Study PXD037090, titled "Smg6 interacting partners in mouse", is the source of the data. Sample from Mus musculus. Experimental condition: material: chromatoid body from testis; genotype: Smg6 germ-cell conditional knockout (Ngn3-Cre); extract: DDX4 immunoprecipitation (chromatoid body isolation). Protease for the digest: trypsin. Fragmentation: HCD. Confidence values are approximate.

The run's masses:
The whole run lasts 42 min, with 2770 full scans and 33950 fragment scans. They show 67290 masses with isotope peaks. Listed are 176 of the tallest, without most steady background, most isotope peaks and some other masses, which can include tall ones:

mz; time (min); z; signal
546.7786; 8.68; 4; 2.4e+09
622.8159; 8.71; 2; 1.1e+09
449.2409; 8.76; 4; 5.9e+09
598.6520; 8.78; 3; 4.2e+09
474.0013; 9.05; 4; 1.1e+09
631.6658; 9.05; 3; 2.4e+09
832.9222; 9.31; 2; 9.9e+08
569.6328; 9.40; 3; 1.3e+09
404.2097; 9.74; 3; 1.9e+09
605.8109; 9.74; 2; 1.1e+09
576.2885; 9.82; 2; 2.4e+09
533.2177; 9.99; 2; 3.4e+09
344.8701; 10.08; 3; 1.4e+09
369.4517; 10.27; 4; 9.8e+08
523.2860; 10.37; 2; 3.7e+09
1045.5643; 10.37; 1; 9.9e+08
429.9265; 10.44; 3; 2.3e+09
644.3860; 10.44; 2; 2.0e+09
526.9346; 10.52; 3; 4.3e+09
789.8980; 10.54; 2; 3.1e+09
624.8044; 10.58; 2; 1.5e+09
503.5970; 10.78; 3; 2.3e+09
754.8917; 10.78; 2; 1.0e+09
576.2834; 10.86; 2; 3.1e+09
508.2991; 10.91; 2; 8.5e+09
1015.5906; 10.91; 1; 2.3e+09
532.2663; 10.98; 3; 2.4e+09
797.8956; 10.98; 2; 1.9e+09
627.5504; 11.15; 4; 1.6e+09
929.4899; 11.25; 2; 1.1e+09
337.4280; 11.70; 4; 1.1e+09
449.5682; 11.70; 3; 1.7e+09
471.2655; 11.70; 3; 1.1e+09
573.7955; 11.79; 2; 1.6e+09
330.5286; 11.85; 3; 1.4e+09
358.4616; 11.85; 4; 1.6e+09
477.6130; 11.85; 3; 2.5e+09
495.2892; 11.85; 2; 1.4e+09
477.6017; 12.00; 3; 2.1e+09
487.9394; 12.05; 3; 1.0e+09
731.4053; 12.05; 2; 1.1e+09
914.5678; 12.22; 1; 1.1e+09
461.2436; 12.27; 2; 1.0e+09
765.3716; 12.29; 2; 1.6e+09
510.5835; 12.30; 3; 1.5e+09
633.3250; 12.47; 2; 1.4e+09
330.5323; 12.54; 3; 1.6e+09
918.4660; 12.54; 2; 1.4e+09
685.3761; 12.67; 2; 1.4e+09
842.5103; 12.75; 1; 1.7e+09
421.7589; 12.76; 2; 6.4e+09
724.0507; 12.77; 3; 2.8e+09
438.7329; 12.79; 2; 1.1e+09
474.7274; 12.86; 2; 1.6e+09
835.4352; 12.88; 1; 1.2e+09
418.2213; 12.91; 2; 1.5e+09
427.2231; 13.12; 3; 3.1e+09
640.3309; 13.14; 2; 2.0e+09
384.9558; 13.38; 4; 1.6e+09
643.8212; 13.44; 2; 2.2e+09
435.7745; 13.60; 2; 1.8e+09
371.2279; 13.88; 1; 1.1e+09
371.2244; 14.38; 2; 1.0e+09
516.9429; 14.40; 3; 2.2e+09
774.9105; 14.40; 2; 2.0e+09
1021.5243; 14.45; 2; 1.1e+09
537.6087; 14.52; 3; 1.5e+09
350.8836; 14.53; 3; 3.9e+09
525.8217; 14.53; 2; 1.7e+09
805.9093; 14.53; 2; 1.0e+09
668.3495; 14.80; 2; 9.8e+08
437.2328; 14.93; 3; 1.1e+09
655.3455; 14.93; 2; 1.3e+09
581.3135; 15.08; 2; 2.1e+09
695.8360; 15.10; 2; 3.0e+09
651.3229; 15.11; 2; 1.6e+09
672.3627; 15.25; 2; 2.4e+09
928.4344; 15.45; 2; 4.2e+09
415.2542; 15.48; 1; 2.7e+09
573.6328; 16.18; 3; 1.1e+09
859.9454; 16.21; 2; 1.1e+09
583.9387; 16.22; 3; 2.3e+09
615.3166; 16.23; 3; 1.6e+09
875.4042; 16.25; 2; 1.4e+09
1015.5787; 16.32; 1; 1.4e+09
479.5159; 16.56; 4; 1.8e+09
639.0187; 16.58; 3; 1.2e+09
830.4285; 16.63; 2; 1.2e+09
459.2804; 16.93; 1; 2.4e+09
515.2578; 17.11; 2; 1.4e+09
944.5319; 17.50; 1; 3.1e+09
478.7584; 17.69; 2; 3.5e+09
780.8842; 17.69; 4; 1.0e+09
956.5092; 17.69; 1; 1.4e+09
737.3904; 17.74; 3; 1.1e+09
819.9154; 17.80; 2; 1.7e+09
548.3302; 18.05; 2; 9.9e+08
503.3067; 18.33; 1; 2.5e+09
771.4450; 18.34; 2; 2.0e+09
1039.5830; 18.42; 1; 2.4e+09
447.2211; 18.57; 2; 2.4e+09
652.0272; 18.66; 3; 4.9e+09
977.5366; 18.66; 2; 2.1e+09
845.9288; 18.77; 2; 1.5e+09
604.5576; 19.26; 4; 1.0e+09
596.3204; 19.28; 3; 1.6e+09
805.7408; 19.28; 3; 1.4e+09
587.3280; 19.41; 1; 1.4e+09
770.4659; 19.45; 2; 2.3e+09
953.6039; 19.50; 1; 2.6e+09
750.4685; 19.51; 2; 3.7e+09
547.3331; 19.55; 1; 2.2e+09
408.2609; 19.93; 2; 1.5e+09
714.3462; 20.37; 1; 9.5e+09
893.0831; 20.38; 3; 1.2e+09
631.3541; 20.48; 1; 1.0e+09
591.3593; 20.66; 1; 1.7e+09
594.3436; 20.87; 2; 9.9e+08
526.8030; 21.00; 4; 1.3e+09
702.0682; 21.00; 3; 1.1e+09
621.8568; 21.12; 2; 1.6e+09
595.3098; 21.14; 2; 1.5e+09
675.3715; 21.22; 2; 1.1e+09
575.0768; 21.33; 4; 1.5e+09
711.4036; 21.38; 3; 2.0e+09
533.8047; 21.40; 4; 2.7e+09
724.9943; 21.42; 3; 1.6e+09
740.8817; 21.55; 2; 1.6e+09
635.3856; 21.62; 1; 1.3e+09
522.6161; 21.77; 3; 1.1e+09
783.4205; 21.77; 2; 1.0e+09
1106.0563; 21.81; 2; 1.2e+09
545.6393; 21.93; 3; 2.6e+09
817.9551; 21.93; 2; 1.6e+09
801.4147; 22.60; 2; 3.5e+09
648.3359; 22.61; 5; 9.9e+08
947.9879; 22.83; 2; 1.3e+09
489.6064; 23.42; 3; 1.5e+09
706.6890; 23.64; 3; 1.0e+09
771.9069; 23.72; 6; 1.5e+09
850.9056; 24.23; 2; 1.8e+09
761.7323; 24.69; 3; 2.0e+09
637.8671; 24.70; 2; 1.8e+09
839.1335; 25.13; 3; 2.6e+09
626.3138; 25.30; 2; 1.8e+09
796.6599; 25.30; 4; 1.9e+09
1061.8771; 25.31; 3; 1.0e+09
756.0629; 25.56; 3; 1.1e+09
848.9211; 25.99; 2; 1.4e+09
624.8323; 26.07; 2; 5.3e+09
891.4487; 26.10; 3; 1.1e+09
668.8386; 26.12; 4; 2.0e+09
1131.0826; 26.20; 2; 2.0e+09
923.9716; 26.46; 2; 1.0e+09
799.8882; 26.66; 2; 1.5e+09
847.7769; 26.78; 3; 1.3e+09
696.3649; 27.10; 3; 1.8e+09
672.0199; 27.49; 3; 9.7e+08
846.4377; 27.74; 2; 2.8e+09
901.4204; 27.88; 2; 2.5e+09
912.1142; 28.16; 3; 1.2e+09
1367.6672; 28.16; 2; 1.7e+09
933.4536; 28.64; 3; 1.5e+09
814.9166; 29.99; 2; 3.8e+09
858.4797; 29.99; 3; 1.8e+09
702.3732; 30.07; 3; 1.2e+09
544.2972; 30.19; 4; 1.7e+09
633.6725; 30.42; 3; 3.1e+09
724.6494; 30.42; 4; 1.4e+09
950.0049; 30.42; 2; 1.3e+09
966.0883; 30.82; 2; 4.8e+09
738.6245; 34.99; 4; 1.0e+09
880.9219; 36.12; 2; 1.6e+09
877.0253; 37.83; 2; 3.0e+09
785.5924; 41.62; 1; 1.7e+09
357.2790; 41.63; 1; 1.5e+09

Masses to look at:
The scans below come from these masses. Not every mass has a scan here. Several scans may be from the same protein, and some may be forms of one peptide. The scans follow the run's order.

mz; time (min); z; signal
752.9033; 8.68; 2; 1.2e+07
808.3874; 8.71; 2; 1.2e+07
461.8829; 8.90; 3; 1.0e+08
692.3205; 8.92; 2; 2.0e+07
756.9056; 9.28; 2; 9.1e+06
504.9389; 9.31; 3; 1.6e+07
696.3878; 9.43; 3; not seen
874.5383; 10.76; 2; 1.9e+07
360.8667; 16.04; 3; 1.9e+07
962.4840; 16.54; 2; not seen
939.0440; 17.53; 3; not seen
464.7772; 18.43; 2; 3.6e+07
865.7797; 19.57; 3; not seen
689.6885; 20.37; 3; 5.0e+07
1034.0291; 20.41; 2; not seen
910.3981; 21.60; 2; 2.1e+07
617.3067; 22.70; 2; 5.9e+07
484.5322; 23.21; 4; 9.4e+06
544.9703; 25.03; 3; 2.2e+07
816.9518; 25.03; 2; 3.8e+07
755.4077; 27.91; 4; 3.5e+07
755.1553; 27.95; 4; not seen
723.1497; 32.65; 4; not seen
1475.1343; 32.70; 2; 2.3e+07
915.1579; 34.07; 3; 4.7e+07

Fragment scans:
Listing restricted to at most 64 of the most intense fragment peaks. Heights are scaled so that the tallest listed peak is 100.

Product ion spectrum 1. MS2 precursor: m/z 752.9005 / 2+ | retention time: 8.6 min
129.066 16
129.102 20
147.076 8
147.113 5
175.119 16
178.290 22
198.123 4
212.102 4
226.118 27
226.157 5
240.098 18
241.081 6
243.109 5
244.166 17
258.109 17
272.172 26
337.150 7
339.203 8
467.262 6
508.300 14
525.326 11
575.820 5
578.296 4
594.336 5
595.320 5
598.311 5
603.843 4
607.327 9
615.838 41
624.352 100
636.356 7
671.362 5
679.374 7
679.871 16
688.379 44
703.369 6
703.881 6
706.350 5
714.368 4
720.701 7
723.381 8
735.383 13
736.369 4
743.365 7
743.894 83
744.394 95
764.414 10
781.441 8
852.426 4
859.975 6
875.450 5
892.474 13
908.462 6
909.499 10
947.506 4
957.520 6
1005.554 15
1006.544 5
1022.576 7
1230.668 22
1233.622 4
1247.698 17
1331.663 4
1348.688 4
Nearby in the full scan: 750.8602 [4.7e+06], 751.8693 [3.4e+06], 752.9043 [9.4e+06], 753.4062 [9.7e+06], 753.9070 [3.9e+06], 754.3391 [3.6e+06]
Potential peptides:
* EQPQLQQQPRPR, probability 99%
From: Hydroxysteroid dehydrogenase-like protein 2 (Hsdl2, Q2TPA8)
Peaks accounted for: 624.352 (y10^2+) | 744.394 (prec-NH3^2+) | 743.894 (prec-H2O^2+) | 688.379 (y11^2+) | 615.838 (y10-NH3^2+) | 226.118 (internal QP) | 272.172 (y2) | 1230.668 (y10-NH3) | 240.098 (b2-H2O) | 1247.698 (y10) | 258.109 (b2) | 679.871 (y11-NH3^2+) | 175.119 (y1) | 1005.554 (y8-NH3) | 508.300 (y4-NH3) | 892.474 (y7-NH3) | 525.326 (y4) | 764.414 (y6-NH3) | 909.499 (y7) | 339.203 (internal PQL) | 723.381 (internal PQLQQQ) | 781.441 (y6) | 636.356 (y5-NH3) | 337.150 (b3-H2O) | 1022.576 (y8) | 467.262 (internal QPQL) | 241.081 (b2-NH3) | 575.820 (y9^2+) | 706.350 (b6-H2O) | 595.320 (internal PQLQQ) | 1233.622 (b10) | 578.296 (b5-H2O) | 198.123 (internal QP-CO) | 852.426 (b7)

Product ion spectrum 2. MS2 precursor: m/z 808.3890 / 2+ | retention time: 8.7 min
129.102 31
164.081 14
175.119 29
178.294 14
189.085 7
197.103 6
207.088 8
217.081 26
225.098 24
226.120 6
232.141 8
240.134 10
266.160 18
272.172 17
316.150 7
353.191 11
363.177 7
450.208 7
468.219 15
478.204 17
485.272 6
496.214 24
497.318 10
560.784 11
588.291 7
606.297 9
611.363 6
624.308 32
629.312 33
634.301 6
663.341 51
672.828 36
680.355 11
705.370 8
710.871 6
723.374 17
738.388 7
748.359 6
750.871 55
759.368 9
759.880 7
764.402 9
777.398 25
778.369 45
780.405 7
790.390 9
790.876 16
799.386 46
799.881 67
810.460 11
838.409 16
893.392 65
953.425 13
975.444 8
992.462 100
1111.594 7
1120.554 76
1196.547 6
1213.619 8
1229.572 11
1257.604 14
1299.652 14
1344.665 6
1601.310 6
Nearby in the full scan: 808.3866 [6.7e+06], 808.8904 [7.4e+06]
Potential peptides:
* N(+0.98)GVSHKVDDSSGSIGR, probability 99%
From: Glycine--tRNA ligase (Gars1, Q9CZD3)
Peaks accounted for: 992.462 (y10) | 1120.554 (y11) | 799.881 (prec-NH3^2+) | 893.392 (y9) | 750.871 (y15^2+) | 663.341 (y7) | 799.386 (prec-H2O^2+) | 778.369 (y8) | 672.828 (y13^2+) | 629.312 (y12^2+) | 624.308 (b6) | 175.119 (y1) | 496.214 (b5) | 225.098 (internal SH) | 266.160 (internal HK) | 723.374 (b7) | 478.204 (b5-H2O) | 838.409 (b8) | 468.219 (b9-H2O^2+) | 1257.604 (y12) | 953.425 (b9) | 560.784 (y11^2+) | 353.191 (internal SHK) | 606.297 (b6-H2O) | 232.141 (y2) | 975.444 (y10-NH3) | 207.088 (internal SH-H2O) | 705.370 (b7-H2O) | 197.103 (internal SH-CO) | 1344.665 (y13)

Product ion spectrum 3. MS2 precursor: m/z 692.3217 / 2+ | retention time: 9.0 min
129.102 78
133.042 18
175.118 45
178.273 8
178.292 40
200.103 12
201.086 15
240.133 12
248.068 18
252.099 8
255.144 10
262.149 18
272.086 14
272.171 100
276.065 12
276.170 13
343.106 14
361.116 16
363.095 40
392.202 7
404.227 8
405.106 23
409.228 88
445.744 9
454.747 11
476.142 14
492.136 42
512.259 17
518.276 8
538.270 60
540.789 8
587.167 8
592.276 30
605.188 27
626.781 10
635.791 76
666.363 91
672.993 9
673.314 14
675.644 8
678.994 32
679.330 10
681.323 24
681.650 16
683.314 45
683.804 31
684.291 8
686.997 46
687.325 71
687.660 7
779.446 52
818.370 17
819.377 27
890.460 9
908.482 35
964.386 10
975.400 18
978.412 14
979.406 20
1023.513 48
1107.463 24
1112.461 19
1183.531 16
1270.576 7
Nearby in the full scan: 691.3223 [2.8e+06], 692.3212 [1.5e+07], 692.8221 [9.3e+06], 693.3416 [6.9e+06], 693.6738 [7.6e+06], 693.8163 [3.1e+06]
Potential peptides:
* (+42.01)-ASC(+57.02)DEIKEHPR, probability 99%
From: Septin-10 (Septin10, Q8C650)
Peaks accounted for: 272.171 (y2) | 666.363 (y5) | 409.228 (y3) | 635.791 (y10^2+) | 538.270 (y4) | 779.446 (y6) | 1023.513 (y8) | 175.118 (y1) | 683.314 (prec-H2O^2+) | 492.136 (internal SC(+57.02)DE) | 363.095 (internal SC(+57.02)D) | 908.482 (y7) | 683.804 (prec-NH3^2+) | 592.276 (y9^2+) | 605.188 (b5) | 405.106 (internal C(+57.02)DE) | 1112.461 (b9) | 133.042 (C(cam) immonium) | 248.068 (internal SC(+57.02)) | 975.400 (b8) | 512.259 (y8^2+) | 361.116 (b3) | 201.086 (b2) | 476.142 (b4) | 343.106 (b3-H2O) | 276.065 (internal C(+57.02)D) | 454.747 (y7^2+) | 255.144 (y2-NH3) | 626.781 (y10-H2O^2+) | 445.744 (y7-H2O^2+) | 587.167 (b5-H2O) | 1270.576 (y10) | 392.202 (y3-NH3)

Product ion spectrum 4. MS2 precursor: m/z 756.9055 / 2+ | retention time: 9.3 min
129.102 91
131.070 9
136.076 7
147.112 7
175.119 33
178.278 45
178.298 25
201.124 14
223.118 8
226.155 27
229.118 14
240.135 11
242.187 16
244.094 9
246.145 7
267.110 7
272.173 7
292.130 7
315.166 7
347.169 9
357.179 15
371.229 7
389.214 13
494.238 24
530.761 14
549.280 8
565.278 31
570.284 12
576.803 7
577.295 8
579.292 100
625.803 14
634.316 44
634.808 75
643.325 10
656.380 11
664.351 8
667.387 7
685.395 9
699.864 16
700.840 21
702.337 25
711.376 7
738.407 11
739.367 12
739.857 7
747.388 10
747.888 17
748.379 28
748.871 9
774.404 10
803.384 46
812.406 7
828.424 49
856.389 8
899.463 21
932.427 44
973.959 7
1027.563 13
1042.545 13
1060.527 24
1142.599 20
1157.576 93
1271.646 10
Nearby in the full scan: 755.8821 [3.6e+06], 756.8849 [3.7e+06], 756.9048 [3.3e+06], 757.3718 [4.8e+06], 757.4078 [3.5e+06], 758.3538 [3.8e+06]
Potential peptides:
* LKEDKAPQVDVDR, probability 99%
From: Glycine--tRNA ligase (Gars1, Q9CZD3)
Peaks accounted for: 828.424 (y7) | 175.119 (y1) | 748.379 (prec-NH3^2+) | 899.463 (y8) | 1142.599 (y10) | 747.888 (prec-H2O^2+) | 242.187 (b2) | 357.179 (y6-H2O^2+) | 1027.563 (y9) | 389.214 (y3) | 1271.646 (y11) | 685.395 (b6) | 371.229 (b3) | 667.387 (b6-H2O)

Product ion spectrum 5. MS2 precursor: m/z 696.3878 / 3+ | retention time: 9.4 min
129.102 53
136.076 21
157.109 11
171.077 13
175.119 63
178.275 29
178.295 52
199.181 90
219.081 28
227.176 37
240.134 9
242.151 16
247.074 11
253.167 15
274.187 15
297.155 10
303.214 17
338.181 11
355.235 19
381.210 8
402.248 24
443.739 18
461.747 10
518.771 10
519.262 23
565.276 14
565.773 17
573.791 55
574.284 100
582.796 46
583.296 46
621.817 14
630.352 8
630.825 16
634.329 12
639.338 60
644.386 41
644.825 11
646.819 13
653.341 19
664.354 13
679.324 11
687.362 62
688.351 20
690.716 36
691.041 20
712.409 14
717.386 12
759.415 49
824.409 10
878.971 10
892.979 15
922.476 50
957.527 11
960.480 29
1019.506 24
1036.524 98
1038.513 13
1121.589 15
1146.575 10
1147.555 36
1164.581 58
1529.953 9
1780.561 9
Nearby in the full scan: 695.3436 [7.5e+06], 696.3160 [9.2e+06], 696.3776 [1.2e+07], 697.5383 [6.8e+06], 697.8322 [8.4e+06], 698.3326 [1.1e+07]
Potential peptides:
* RHEAAVPPLAVSSSRPEKR, probability 90%
From: Zinc finger CCCH domain-containing protein 14 (Zc3h14, Q8BJ05)
Peaks accounted for: 175.119 (y1) | 690.716 (prec-NH3^3+) | 303.214 (y2) | 892.979 (b17^2+) | 565.276 (b5) | 712.409 (y13^2+) | 664.354 (b6) | 157.109 (y1-H2O) | 957.527 (y18-NH3^2+) | 381.210 (b7^2+)

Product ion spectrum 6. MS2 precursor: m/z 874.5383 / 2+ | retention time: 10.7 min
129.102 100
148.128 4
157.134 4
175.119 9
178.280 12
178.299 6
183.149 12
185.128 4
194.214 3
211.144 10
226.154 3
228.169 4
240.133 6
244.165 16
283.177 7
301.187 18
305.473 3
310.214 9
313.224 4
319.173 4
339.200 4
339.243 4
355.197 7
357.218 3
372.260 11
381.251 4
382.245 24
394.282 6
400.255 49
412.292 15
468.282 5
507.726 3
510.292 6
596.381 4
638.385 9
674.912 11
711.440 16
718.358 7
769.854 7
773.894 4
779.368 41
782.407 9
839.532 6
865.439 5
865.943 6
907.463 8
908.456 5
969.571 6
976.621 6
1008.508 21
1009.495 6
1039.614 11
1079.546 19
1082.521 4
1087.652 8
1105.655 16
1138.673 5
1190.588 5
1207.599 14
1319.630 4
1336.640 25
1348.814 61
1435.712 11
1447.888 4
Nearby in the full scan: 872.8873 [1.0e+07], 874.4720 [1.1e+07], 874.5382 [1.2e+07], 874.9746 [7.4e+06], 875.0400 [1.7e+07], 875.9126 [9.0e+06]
Potential peptides:
* ATKVPLVAEKPLKEPK, probability 90%
From: Glycine--tRNA ligase (Gars1, Q9CZD3)
Peaks accounted for: 129.102 (y1-H2O) | 1348.814 (y12) | 400.255 (b4) | 382.245 (b4-H2O) | 301.187 (b3) | 244.165 (y2) | 711.440 (y6) | 674.912 (y12^2+) | 1039.614 (y9) | 372.260 (a4) | 638.385 (internal PLVAEK) | 310.214 (internal VPL) | 283.177 (b3-H2O) | 355.197 (y3-H2O) | 839.532 (y7) | 510.292 (internal PLVAE) | 1138.673 (y10) | 468.282 (internal EKPL) | 381.251 (internal PLVA) | 1447.888 (y13) | 596.381 (y5-H2O) | 226.154 (y2-H2O)

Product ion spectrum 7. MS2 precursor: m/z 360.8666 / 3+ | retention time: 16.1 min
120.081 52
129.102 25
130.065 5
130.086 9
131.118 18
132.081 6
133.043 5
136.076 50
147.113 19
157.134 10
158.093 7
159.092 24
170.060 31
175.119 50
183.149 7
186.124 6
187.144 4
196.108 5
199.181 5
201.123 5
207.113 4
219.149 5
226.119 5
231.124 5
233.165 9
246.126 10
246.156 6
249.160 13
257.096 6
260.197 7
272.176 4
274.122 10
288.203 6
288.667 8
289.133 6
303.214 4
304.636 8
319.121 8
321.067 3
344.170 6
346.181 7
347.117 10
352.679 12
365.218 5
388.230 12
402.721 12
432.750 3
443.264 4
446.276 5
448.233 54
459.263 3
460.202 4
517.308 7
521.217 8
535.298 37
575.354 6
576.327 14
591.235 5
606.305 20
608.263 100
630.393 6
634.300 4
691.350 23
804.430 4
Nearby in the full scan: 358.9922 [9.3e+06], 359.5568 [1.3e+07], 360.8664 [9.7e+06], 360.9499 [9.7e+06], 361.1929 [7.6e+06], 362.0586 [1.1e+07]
Potential peptides:
* YILDSWKR, probability 99%
From: Immunity related GTPase cinema (Irgc, D3Z720)
Peaks accounted for: 136.076 (Y immonium) | 175.119 (y1) | 159.092 (W immonium) | 691.350 (y5) | 576.327 (y4) | 249.160 (a2) | 402.721 (y6^2+) | 288.667 (y4^2+) | 346.181 (y5^2+) | 158.093 (y1-NH3) | 231.124 (y5^3+) | 804.430 (y6) | 303.214 (y2) | 459.263 (y7^2+)

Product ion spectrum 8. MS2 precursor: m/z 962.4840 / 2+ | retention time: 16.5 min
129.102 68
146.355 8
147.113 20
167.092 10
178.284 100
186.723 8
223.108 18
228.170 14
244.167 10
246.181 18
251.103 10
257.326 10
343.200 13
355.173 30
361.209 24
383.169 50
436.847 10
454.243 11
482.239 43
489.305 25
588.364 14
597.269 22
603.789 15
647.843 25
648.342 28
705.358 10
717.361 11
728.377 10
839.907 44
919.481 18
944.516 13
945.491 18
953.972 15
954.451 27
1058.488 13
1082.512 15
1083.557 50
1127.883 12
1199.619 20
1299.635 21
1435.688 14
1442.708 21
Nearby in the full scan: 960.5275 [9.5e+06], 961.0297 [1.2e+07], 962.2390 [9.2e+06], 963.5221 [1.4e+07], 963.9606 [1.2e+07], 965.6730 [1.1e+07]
Potential peptides:
* TSGHVDKFADFMVKDVK, probability 99%
From: Glycine--tRNA ligase (Gars1, Q9CZD3)
Peaks accounted for: 129.102 (y1-H2O) | 383.169 (b4) | 839.907 (b15^2+) | 482.239 (b5) | 355.173 (a4) | 489.305 (y4) | 361.209 (y3) | 597.269 (b6) | 1442.708 (y12) | 147.113 (y1) | 1199.619 (y10) | 246.181 (y2) | 953.972 (prec-NH3^2+) | 1435.688 (b13) | 228.170 (y2-H2O) | 588.364 (y5) | 1058.488 (b10) | 343.200 (y3-H2O) | 454.243 (a5)

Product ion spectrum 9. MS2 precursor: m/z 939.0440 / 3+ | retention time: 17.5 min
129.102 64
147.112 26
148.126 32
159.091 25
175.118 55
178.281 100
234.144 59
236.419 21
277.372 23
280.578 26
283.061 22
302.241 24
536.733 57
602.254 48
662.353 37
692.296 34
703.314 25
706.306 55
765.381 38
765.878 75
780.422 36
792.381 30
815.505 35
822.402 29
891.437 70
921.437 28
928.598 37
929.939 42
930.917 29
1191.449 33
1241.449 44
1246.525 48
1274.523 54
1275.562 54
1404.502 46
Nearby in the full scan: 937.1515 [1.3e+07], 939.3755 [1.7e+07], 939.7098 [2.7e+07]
Potential peptides:
* FRQHMENEMAHYAC(+57.02)DC(+57.02)WDAESK, probability 90%
From: Glycine--tRNA ligase (Gars1, Q9CZD3)
Peaks accounted for: 129.102 (y1-H2O) | 234.144 (y2) | 536.733 (b8^2+) | 706.306 (b11^2+) | 602.254 (b9^2+) | 1241.449 (y10) | 1191.449 (b18^2+) | 147.112 (y1) | 159.091 (W immonium)

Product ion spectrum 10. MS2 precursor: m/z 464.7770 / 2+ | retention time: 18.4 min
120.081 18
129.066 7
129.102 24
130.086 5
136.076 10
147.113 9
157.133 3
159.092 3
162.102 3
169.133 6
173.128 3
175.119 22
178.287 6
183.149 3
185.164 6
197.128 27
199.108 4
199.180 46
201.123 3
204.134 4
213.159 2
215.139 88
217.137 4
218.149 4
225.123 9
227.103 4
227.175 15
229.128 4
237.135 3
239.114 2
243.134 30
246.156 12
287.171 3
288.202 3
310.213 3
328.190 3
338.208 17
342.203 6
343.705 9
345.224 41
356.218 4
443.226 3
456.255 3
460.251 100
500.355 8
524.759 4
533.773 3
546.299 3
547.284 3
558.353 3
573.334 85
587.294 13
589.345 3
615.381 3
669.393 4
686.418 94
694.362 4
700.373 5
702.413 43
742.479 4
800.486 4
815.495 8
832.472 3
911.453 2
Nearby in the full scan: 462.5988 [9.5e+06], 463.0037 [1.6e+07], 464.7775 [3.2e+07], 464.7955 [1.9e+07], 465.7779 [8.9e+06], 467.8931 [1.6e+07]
Potential peptides:
* EILLDVAR, probability 99%
From: T-complex protein 1 subunit zeta-2 (Cct6b, Q61390)
Peaks accounted for: 460.251 (y4) | 686.418 (y6) | 215.139 (a2) | 573.334 (y5) | 345.224 (y3) | 243.134 (b2) | 175.119 (y1) | 338.208 (b3-H2O) | 246.156 (y2) | 225.123 (b2-H2O) | 342.203 (internal LLD) | 356.218 (b3) | 229.128 (y2-NH3) | 669.393 (y6-NH3) | 443.226 (y4-NH3) | 287.171 (y5^2+)
Probably mixed in: IISDVLIR (2+), giving 227.175 (b2) | 288.202 (y2) | 500.355 (y4) | 615.381 (y5) | 702.413 (y6) | 815.495 (y7)

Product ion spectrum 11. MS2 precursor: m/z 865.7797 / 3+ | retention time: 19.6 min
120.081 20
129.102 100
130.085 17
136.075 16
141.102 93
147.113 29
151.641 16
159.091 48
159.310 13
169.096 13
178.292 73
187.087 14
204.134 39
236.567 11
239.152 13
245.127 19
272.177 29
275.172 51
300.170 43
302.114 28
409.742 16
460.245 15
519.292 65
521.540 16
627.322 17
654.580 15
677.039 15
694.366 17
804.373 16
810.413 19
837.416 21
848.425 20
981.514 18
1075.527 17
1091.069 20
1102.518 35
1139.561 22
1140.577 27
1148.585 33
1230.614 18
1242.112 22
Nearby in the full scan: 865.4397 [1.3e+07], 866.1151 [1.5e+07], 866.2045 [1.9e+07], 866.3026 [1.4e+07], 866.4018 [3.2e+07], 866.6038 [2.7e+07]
Potential peptides:
* IWDTTQKEHLLKYEYQPFAGK, probability 99%
From: WD repeat-containing protein 1 (Wdr1, O88342)
Peaks accounted for: 129.102 (y1-H2O) | 519.292 (y5) | 275.172 (y3) | 159.091 (W immonium) | 300.170 (b2) | 204.134 (y2) | 1102.518 (y9) | 1148.585 (y19^2+) | 272.177 (a2) | 147.113 (y1) | 302.114 (internal WD) | 120.081 (F immonium) | 1091.069 (y18^2+) | 245.127 (internal PF) | 810.413 (y7) | 1230.614 (y10) | 981.514 (y16-NH3^2+) | 130.085 (y1-NH3) | 136.075 (Y immonium)

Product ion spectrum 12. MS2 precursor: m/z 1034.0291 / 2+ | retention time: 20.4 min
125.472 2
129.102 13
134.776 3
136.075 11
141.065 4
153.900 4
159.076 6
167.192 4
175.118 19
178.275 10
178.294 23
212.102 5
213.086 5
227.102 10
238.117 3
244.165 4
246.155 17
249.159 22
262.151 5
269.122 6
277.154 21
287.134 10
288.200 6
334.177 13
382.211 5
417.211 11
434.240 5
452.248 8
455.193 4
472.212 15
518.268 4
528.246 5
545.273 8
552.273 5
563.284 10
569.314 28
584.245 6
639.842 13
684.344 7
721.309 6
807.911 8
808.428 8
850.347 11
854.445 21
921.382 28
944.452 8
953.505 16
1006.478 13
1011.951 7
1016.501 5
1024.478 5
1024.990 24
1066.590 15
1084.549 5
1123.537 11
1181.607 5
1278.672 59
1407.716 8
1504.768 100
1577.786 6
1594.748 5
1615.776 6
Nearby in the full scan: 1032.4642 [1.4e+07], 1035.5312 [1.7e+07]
Potential peptides:
* YLGTQPEPDIVGLDSGHIR, probability 99%
From: Thiosulfate sulfurtransferase (Tst, P52196)
Peaks accounted for: 1504.768 (y14) | 1278.672 (y12) | 569.314 (y5) | 249.159 (a2) | 854.445 (y8) | 277.154 (b2) | 175.118 (y1) | 953.505 (y9) | 1066.590 (y10) | 334.177 (b3) | 639.842 (y12^2+) | 136.075 (Y immonium) | 417.211 (b4-H2O) | 287.134 (internal GTQ) | 563.284 (b5) | 227.102 (internal PE) | 807.911 (y15-H2O^2+) | 545.273 (b5-H2O) | 1407.716 (y13) | 684.344 (y6) | 269.122 (internal GTQ-H2O) | 159.076 (internal GT) | 1615.776 (y15-NH3) | 288.200 (y2) | 1181.607 (y11) | 213.086 (internal PD) | 141.065 (internal GT-H2O)

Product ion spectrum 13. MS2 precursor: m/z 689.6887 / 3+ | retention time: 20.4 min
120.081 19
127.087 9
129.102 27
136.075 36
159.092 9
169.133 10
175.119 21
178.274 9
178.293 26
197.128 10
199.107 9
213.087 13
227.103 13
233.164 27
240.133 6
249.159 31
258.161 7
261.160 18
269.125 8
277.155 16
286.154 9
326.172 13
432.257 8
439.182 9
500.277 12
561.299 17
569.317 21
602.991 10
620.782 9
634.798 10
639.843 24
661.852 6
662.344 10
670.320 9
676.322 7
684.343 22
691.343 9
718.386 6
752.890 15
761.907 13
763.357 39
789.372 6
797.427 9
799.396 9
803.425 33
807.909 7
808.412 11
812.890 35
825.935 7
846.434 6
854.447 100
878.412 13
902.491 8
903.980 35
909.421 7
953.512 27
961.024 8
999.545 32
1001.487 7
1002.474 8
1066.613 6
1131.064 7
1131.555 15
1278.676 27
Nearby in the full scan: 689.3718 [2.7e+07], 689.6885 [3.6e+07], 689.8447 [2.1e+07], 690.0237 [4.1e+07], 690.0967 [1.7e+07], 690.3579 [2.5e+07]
Same neutral mass as scan 12, at another charge and at about the same time. The peaks in common include scan 12's b2, y1, y5, y6, y8, y9, y12 and y12^2+.
Potential peptides:
* YLGTQPEPDIVGLDSGHIR, probability 99%
From: Thiosulfate sulfurtransferase (Tst, P52196)
Peaks accounted for: 854.447 (y8) | 136.075 (Y immonium) | 249.159 (a2) | 953.512 (y9) | 1278.676 (y12) | 639.843 (y12^2+) | 684.343 (y6) | 569.317 (y5) | 175.119 (y1) | 277.155 (b2) | 752.890 (y14^2+) | 326.172 (internal PDI) | 808.412 (y15-NH3^2+) | 439.182 (internal PEPD) | 797.427 (y7) | 807.909 (y15-H2O^2+) | 789.372 (b7)

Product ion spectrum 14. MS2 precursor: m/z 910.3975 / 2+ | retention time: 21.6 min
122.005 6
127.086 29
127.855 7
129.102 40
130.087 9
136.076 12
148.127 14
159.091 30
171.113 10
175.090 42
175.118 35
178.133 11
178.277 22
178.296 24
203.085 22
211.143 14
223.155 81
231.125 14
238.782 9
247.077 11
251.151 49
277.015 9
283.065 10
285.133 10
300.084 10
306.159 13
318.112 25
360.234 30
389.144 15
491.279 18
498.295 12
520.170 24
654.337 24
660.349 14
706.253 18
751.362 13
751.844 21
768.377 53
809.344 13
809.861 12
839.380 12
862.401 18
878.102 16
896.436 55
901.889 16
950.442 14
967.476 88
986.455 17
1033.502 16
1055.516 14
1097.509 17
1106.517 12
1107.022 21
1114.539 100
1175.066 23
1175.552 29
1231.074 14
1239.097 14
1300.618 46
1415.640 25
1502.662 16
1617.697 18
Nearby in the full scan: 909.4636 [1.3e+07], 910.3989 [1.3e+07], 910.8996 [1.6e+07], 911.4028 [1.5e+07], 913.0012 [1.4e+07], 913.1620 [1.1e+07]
Potential peptides:
* AMDSDWFAQNYMGRK, probability 99%
From: Trifunctional enzyme subunit beta, mitochondrial (Hadhb, Q99JY0)
Peaks accounted for: 1114.539 (y9) | 967.476 (y8) | 896.436 (y7) | 768.377 (y6) | 1300.618 (y10) | 175.090 (a2) | 129.102 (y1-H2O) | 360.234 (y3) | 159.091 (W immonium) | 1415.640 (y11) | 318.112 (b3) | 654.337 (y5) | 520.170 (b5) | 203.085 (b2) | 751.844 (y12^2+) | 706.253 (b6) | 1617.697 (y13) | 491.279 (y4) | 1097.509 (y9-NH3) | 1502.662 (y12) | 901.889 (prec-NH3^2+) | 389.144 (internal SDW) | 950.442 (y8-NH3) | 809.344 (y13^2+) | 751.362 (y6-NH3) | 136.076 (Y immonium) | 130.087 (y1-NH3)

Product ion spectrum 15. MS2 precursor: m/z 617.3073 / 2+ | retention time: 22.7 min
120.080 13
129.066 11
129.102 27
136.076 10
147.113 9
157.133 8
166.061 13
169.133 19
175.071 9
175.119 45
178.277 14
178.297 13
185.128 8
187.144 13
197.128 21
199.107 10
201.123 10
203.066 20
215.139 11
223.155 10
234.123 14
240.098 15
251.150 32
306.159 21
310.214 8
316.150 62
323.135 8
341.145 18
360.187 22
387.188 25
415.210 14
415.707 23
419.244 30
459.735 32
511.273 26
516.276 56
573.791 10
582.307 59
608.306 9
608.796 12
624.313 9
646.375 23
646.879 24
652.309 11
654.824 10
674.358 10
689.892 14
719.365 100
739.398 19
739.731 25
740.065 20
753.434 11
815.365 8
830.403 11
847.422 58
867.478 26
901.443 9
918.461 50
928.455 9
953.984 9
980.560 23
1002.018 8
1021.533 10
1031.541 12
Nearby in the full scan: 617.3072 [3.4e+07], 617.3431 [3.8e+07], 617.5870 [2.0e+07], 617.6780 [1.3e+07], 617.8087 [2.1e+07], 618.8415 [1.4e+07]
Potential peptides:
* DSLPSSSREQK, probability 80%
From: Zinc finger and BTB domain containing 10 (Zbtb10, E9Q8X5), if the peptide is right
Peaks accounted for: 316.150 (b3) | 516.276 (y9^2+) | 918.461 (y8) | 459.735 (y8^2+) | 129.102 (y1-H2O) | 387.188 (y3-NH3) | 415.707 (b8^2+) | 203.066 (b2) | 608.796 (prec-NH3^2+) | 1031.541 (y9) | 830.403 (b8) | 608.306 (prec-H2O^2+) | 175.071 (a2) | 147.113 (y1) | 901.443 (y8-NH3)

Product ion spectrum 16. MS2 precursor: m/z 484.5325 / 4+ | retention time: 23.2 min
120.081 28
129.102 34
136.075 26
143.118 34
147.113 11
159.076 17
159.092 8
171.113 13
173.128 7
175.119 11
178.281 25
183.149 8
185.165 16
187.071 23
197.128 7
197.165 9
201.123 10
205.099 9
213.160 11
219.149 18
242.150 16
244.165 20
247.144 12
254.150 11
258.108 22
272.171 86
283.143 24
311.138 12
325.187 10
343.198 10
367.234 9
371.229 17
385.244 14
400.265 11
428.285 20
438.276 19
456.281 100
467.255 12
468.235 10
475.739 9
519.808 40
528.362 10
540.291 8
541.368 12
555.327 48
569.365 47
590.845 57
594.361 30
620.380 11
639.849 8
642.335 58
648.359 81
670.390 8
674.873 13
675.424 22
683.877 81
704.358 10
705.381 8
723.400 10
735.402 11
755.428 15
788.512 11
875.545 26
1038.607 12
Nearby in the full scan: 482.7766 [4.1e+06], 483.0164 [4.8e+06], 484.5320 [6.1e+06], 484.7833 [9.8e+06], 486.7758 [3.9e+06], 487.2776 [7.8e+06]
Potential peptides:
* KVDIIADAAYSIFKRPK, probability 99%
From: Hydroxysteroid dehydrogenase-like protein 2 (Hsdl2, Q2TPA8)
Peaks accounted for: 456.281 (b4) | 683.877 (y12^2+) | 648.359 (y11^2+) | 590.845 (y10^2+) | 555.327 (y9^2+) | 569.365 (b5) | 519.808 (y8^2+) | 129.102 (y1-H2O) | 120.081 (F immonium) | 875.545 (y7) | 136.075 (Y immonium) | 187.071 (internal AD) | 675.424 (y5) | 258.108 (internal ADA) | 244.165 (y2) | 428.285 (a4) | 438.276 (y7^2+) | 159.076 (internal AD-CO) | 755.428 (b7) | 674.873 (y12-H2O^2+) | 1038.607 (y8) | 541.368 (a5) | 788.512 (y6) | 400.265 (y3) | 147.113 (y1) | 343.198 (b3) | 528.362 (y4) | 325.187 (b3-H2O) | 201.123 (internal SI) | 639.849 (y11-NH3^2+) | 173.128 (internal SI-CO)

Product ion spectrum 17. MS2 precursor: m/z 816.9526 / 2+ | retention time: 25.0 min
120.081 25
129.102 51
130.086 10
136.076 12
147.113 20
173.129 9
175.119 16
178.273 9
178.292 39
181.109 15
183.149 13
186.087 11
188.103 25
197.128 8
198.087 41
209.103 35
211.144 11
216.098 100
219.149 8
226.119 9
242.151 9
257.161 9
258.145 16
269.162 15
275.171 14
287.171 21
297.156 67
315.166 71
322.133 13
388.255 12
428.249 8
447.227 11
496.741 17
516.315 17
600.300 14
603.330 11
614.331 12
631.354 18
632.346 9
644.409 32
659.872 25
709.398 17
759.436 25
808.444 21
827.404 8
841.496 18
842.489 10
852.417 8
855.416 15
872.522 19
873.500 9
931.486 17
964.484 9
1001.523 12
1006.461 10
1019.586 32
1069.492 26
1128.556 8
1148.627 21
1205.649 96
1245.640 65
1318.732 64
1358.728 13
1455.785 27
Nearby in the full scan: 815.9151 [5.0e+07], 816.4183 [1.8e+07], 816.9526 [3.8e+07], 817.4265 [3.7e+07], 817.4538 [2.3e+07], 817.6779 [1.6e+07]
Potential peptides:
* NTVLGEFIDKQLQK, probability 99%
From: Pyridoxal phosphate phosphatase PHOSPHO2 (Phospho2, Q9D9M5)
Peaks accounted for: 216.098 (b2) | 1205.649 (y10) | 315.166 (b3) | 297.156 (b3-H2O) | 1245.640 (b11) | 1318.732 (y11) | 129.102 (y1-H2O) | 198.087 (b2-H2O) | 644.409 (y5) | 1019.586 (y8) | 188.103 (a2) | 120.081 (F immonium) | 759.436 (y6) | 659.872 (y11^2+) | 287.171 (a3) | 808.444 (prec-NH3^2+) | 1148.627 (y9) | 147.113 (y1) | 872.522 (y7) | 709.398 (y12^2+) | 516.315 (y4) | 258.145 (y2-NH3) | 275.171 (y2) | 1358.728 (b12) | 388.255 (y3) | 603.330 (y10^2+) | 130.086 (y1-NH3) | 242.151 (internal QL) | 257.161 (y2-H2O) | 428.249 (b4)

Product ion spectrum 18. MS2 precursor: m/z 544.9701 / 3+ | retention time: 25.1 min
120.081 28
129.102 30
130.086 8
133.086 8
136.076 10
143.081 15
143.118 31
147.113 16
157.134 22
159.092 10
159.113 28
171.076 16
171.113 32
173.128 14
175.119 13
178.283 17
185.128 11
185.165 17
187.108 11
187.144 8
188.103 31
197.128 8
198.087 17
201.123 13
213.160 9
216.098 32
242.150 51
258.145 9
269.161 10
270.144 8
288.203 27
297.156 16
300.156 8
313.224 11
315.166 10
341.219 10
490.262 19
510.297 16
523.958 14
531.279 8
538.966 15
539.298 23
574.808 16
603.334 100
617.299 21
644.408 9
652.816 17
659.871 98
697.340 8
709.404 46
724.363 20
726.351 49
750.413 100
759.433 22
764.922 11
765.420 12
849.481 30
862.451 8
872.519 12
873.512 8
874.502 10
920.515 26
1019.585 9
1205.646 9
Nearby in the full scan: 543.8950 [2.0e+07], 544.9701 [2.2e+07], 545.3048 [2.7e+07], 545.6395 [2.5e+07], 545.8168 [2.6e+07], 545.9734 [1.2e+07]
Same neutral mass as scan 17, in a different charge state and at about the same time. Shared peaks include that scan's y5, y6, y7, y8, y10, y10^2+, y11^2+ and y12^2+.
Potential peptides:
* NTVLGEFIDKQLQK, probability 99%
From: Pyridoxal phosphate phosphatase PHOSPHO2 (Phospho2, Q9D9M5)
Peaks accounted for: 603.334 (y10^2+) | 659.871 (y11^2+) | 709.404 (y12^2+) | 216.098 (b2) | 188.103 (a2) | 129.102 (y1-H2O) | 120.081 (F immonium) | 539.298 (prec-NH3^3+) | 759.433 (y6) | 198.087 (b2-H2O) | 297.156 (b3-H2O) | 510.297 (y8^2+) | 147.113 (y1) | 538.966 (prec-H2O^3+) | 872.519 (y7) | 315.166 (b3) | 1019.585 (y8) | 644.408 (y5) | 1205.646 (y10) | 258.145 (y2-NH3) | 300.156 (internal LGE) | 130.086 (y1-NH3)

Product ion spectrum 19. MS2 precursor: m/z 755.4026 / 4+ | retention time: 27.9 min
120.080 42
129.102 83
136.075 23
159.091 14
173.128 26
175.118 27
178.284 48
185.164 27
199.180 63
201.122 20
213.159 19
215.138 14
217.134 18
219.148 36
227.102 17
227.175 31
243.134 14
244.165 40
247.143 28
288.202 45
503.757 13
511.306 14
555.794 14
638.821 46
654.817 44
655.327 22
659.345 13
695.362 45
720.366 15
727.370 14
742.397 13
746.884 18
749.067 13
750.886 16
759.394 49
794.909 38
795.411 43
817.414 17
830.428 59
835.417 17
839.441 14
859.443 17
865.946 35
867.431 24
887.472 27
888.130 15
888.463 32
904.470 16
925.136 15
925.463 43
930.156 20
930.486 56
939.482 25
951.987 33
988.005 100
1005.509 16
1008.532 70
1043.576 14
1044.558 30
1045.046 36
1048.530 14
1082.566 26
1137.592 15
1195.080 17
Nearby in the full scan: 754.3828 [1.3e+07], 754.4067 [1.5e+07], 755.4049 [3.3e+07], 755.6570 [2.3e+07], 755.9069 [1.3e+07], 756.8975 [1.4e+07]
Potential peptides:
* LLEFNQGKLPFAAAQIGNSFRNEISPR with an M+1 precursor, probability 35%
* LLEFN(+0.98)QGKLPFAAAQIGNSFRNEISPR, probability 25%
* LLEFNQ(+0.98)GKLPFAAAQIGNSFRNEISPR, probability 10%
From: Glycine--tRNA ligase (Gars1, Q9CZD3), if the peptide is right
Peaks accounted for, taking the likeliest candidate: 988.005 (y18^2+) | 199.180 (a2) | 830.428 (y15^2+) | 759.394 (y13^2+) | 638.821 (y11^2+) | 695.362 (y12^2+) | 795.411 (y14^2+ iso1) | 120.080 (F immonium) | 794.909 (y14^2+) | 865.946 (y16^2+) | 888.463 (y24^3+ iso1) | 227.175 (b2) | 1044.558 (y19^2+) | 175.118 (y1) | 939.482 (y17^2+) | 888.130 (y24^3+) | 1043.576 (b9) | 727.370 (b6-H2O) | 742.397 (b14-NH3^2+)

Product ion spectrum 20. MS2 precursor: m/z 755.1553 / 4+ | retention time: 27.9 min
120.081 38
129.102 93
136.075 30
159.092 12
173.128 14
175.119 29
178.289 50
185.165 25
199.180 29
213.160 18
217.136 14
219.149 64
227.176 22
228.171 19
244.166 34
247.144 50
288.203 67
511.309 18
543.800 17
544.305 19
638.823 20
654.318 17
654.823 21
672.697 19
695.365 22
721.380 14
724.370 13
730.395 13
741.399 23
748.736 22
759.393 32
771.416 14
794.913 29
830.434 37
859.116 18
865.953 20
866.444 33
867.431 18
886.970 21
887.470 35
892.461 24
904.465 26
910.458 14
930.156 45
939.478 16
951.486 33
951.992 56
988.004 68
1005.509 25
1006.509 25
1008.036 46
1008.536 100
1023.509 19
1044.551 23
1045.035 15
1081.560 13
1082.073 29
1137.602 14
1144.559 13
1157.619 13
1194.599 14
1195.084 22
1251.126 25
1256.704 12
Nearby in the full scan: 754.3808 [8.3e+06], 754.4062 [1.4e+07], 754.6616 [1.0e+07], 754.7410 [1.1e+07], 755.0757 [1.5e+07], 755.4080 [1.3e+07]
Potential peptides:
* LLEFNQGKLPFAAAQIGNSFRNEISPR, probability 90%
From: Glycine--tRNA ligase (Gars1, Q9CZD3)
Peaks accounted for: 988.004 (y18^2+) | 120.081 (F immonium) | 830.434 (y15^2+) | 759.393 (y13^2+) | 199.180 (a2) | 175.119 (y1) | 794.913 (y14^2+) | 1044.551 (y19^2+) | 227.176 (b2) | 695.365 (y12^2+) | 638.823 (y11^2+) | 865.953 (y16^2+) | 939.478 (y17^2+)
Probably mixed in: VFLENVIRDAVTYTEHAKR (3+), giving 247.144 (b2) | 511.309 (y4) | 741.399 (y6) | 904.465 (y7) | 1005.509 (y8) | 1256.704 (b11)

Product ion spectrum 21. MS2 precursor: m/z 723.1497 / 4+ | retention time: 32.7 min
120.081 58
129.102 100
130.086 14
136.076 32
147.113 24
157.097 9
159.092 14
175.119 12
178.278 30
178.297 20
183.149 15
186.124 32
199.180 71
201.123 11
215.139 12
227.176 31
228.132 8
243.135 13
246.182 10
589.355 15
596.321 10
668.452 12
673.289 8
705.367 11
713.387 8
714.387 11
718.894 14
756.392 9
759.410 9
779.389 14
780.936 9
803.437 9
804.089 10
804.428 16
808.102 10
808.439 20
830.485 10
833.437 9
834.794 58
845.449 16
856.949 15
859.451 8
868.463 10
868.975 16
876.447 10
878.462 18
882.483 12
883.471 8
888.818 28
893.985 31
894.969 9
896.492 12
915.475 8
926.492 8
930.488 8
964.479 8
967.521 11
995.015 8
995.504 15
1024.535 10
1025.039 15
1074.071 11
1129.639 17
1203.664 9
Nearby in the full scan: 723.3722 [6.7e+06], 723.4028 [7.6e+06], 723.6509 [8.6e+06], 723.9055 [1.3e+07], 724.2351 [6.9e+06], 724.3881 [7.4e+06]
Potential peptides:
* TTGKPIEASIRGELSGDFEKLMLAVVK, probability 90%
From: Annexin A6 (Anxa6, P14824)
Peaks accounted for: 129.102 (y1-H2O) | 834.794 (y23^3+) | 120.081 (F immonium) | 147.113 (y1) | 856.949 (b17^2+) | 589.355 (y10^2+) | 718.894 (y13^2+) | 130.086 (y1-NH3) | 243.135 (b5^2+) | 896.492 (y25^3+) | 246.182 (y2) | 868.463 (y16^2+) | 859.451 (y16-H2O^2+) | 995.015 (b19^2+) | 930.488 (b18^2+)

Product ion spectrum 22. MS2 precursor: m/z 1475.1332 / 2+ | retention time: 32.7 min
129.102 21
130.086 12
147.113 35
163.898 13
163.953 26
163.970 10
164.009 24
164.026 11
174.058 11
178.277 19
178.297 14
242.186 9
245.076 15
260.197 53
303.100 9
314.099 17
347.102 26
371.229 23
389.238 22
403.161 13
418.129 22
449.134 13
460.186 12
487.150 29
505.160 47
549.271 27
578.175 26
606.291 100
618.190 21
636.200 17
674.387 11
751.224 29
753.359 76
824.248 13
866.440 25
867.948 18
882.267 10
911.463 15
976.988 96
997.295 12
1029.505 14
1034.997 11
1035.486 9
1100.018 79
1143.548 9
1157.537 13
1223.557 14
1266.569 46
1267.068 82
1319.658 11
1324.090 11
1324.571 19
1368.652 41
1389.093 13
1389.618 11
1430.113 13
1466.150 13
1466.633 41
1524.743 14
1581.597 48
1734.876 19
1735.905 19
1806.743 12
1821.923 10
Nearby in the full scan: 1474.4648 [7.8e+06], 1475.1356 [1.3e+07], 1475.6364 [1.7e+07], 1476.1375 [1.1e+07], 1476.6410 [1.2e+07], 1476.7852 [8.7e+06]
Potential peptides:
* (+42.01)-MEDSMDMDMSPLRPQNYLFGC(+57.02)ELK, probability 99%
From: Nucleophosmin (Npm1, Q61937)
Peaks accounted for: 606.291 (y5) | 976.988 (y16^2+) | 1267.068 (y21^2+ iso1) | 1100.018 (y18^2+) | 753.359 (y6) | 260.197 (y2) | 1581.597 (b13) | 505.160 (b4) | 1266.569 (y21^2+) | 1466.633 (prec-NH3^2+) | 1368.652 (y11) | 147.113 (y1) | 487.150 (b4-H2O) | 751.224 (b6) | 549.271 (y4) | 347.102 (internal GC(+57.02)E) | 866.440 (y7) | 371.229 (y3-H2O) | 389.238 (y3) | 418.129 (b3) | 129.102 (y1-H2O) | 618.190 (b5-H2O) | 1734.876 (y14) | 867.948 (y14^2+) | 636.200 (b5) | 245.076 (internal ED) | 911.463 (y15^2+) | 1029.505 (y8) | 1524.743 (y12) | 449.134 (internal DSMD) | 403.161 (internal C(+57.02)EL) | 1157.537 (y19^2+) | 997.295 (b8) | 460.186 (internal GC(+57.02)EL) | 130.086 (y1-NH3) | 174.058 (b1) | 1324.090 (y22^2+) | 1821.923 (y15) | 882.267 (b7) | 303.100 (b2) | 1143.548 (y9) | 242.186 (y2-H2O)

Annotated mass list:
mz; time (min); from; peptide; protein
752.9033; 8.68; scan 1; EQPQLQQQPRPR; Hsdl2
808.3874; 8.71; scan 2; N(+0.98)GVSHKVDDSSGSIGR; Gars1
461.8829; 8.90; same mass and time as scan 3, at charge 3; (+42.01)-ASC(+57.02)DEIKEHPR; Septin10
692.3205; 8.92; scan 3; (+42.01)-ASC(+57.02)DEIKEHPR; Septin10
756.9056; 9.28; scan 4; LKEDKAPQVDVDR; Gars1
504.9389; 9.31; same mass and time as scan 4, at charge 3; LKEDKAPQVDVDR; Gars1
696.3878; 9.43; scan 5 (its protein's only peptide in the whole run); RHEAAVPPLAVSSSRPEKR; Zc3h14 (rests on one peptide)
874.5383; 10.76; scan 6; ATKVPLVAEKPLKEPK; Gars1
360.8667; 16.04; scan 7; YILDSWKR; Irgc
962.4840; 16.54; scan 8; TSGHVDKFADFMVKDVK; Gars1
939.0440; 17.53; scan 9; FRQHMENEMAHYAC(+57.02)DC(+57.02)WDAESK; Gars1
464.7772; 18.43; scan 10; EILLDVAR; Cct6b
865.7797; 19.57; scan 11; IWDTTQKEHLLKYEYQPFAGK; Wdr1
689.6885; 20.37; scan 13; YLGTQPEPDIVGLDSGHIR; Tst
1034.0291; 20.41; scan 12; YLGTQPEPDIVGLDSGHIR; Tst
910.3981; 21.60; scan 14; AMDSDWFAQNYMGRK; Hadhb
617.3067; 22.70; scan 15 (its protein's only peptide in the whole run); DSLPSSSREQK (uncertain); Zbtb10, if the peptide is right (rests on one peptide)
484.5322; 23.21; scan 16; KVDIIADAAYSIFKRPK; Hsdl2
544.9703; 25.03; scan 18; NTVLGEFIDKQLQK; Phospho2
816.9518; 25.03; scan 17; NTVLGEFIDKQLQK; Phospho2
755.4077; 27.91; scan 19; LLEFNQGKLPFAAAQIGNSFRNEISPR with an M+1 precursor (only a guess); Gars1, if the peptide is right
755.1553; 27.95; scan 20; LLEFNQGKLPFAAAQIGNSFRNEISPR; Gars1
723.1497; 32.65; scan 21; TTGKPIEASIRGELSGDFEKLMLAVVK; Anxa6
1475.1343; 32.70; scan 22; (+42.01)-MEDSMDMDMSPLRPQNYLFGC(+57.02)ELK; Npm1
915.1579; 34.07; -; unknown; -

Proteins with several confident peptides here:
- Scans 1 and 16: 2 peptides of Hydroxysteroid dehydrogenase-like protein 2 (Hsdl2, Q2TPA8). These scans cover residues 220-236 and 351-362 of its 490 residues.
- Scans 2, 4, 6, 8, 9 and 20: 6 peptides of Glycine--tRNA ligase (Gars1, Q9CZD3). These scans cover residues 71-83, 181-197, 301-327, 419-440, 465-480 and 631-646 of its 729 residues. Scan 19 may belong here too.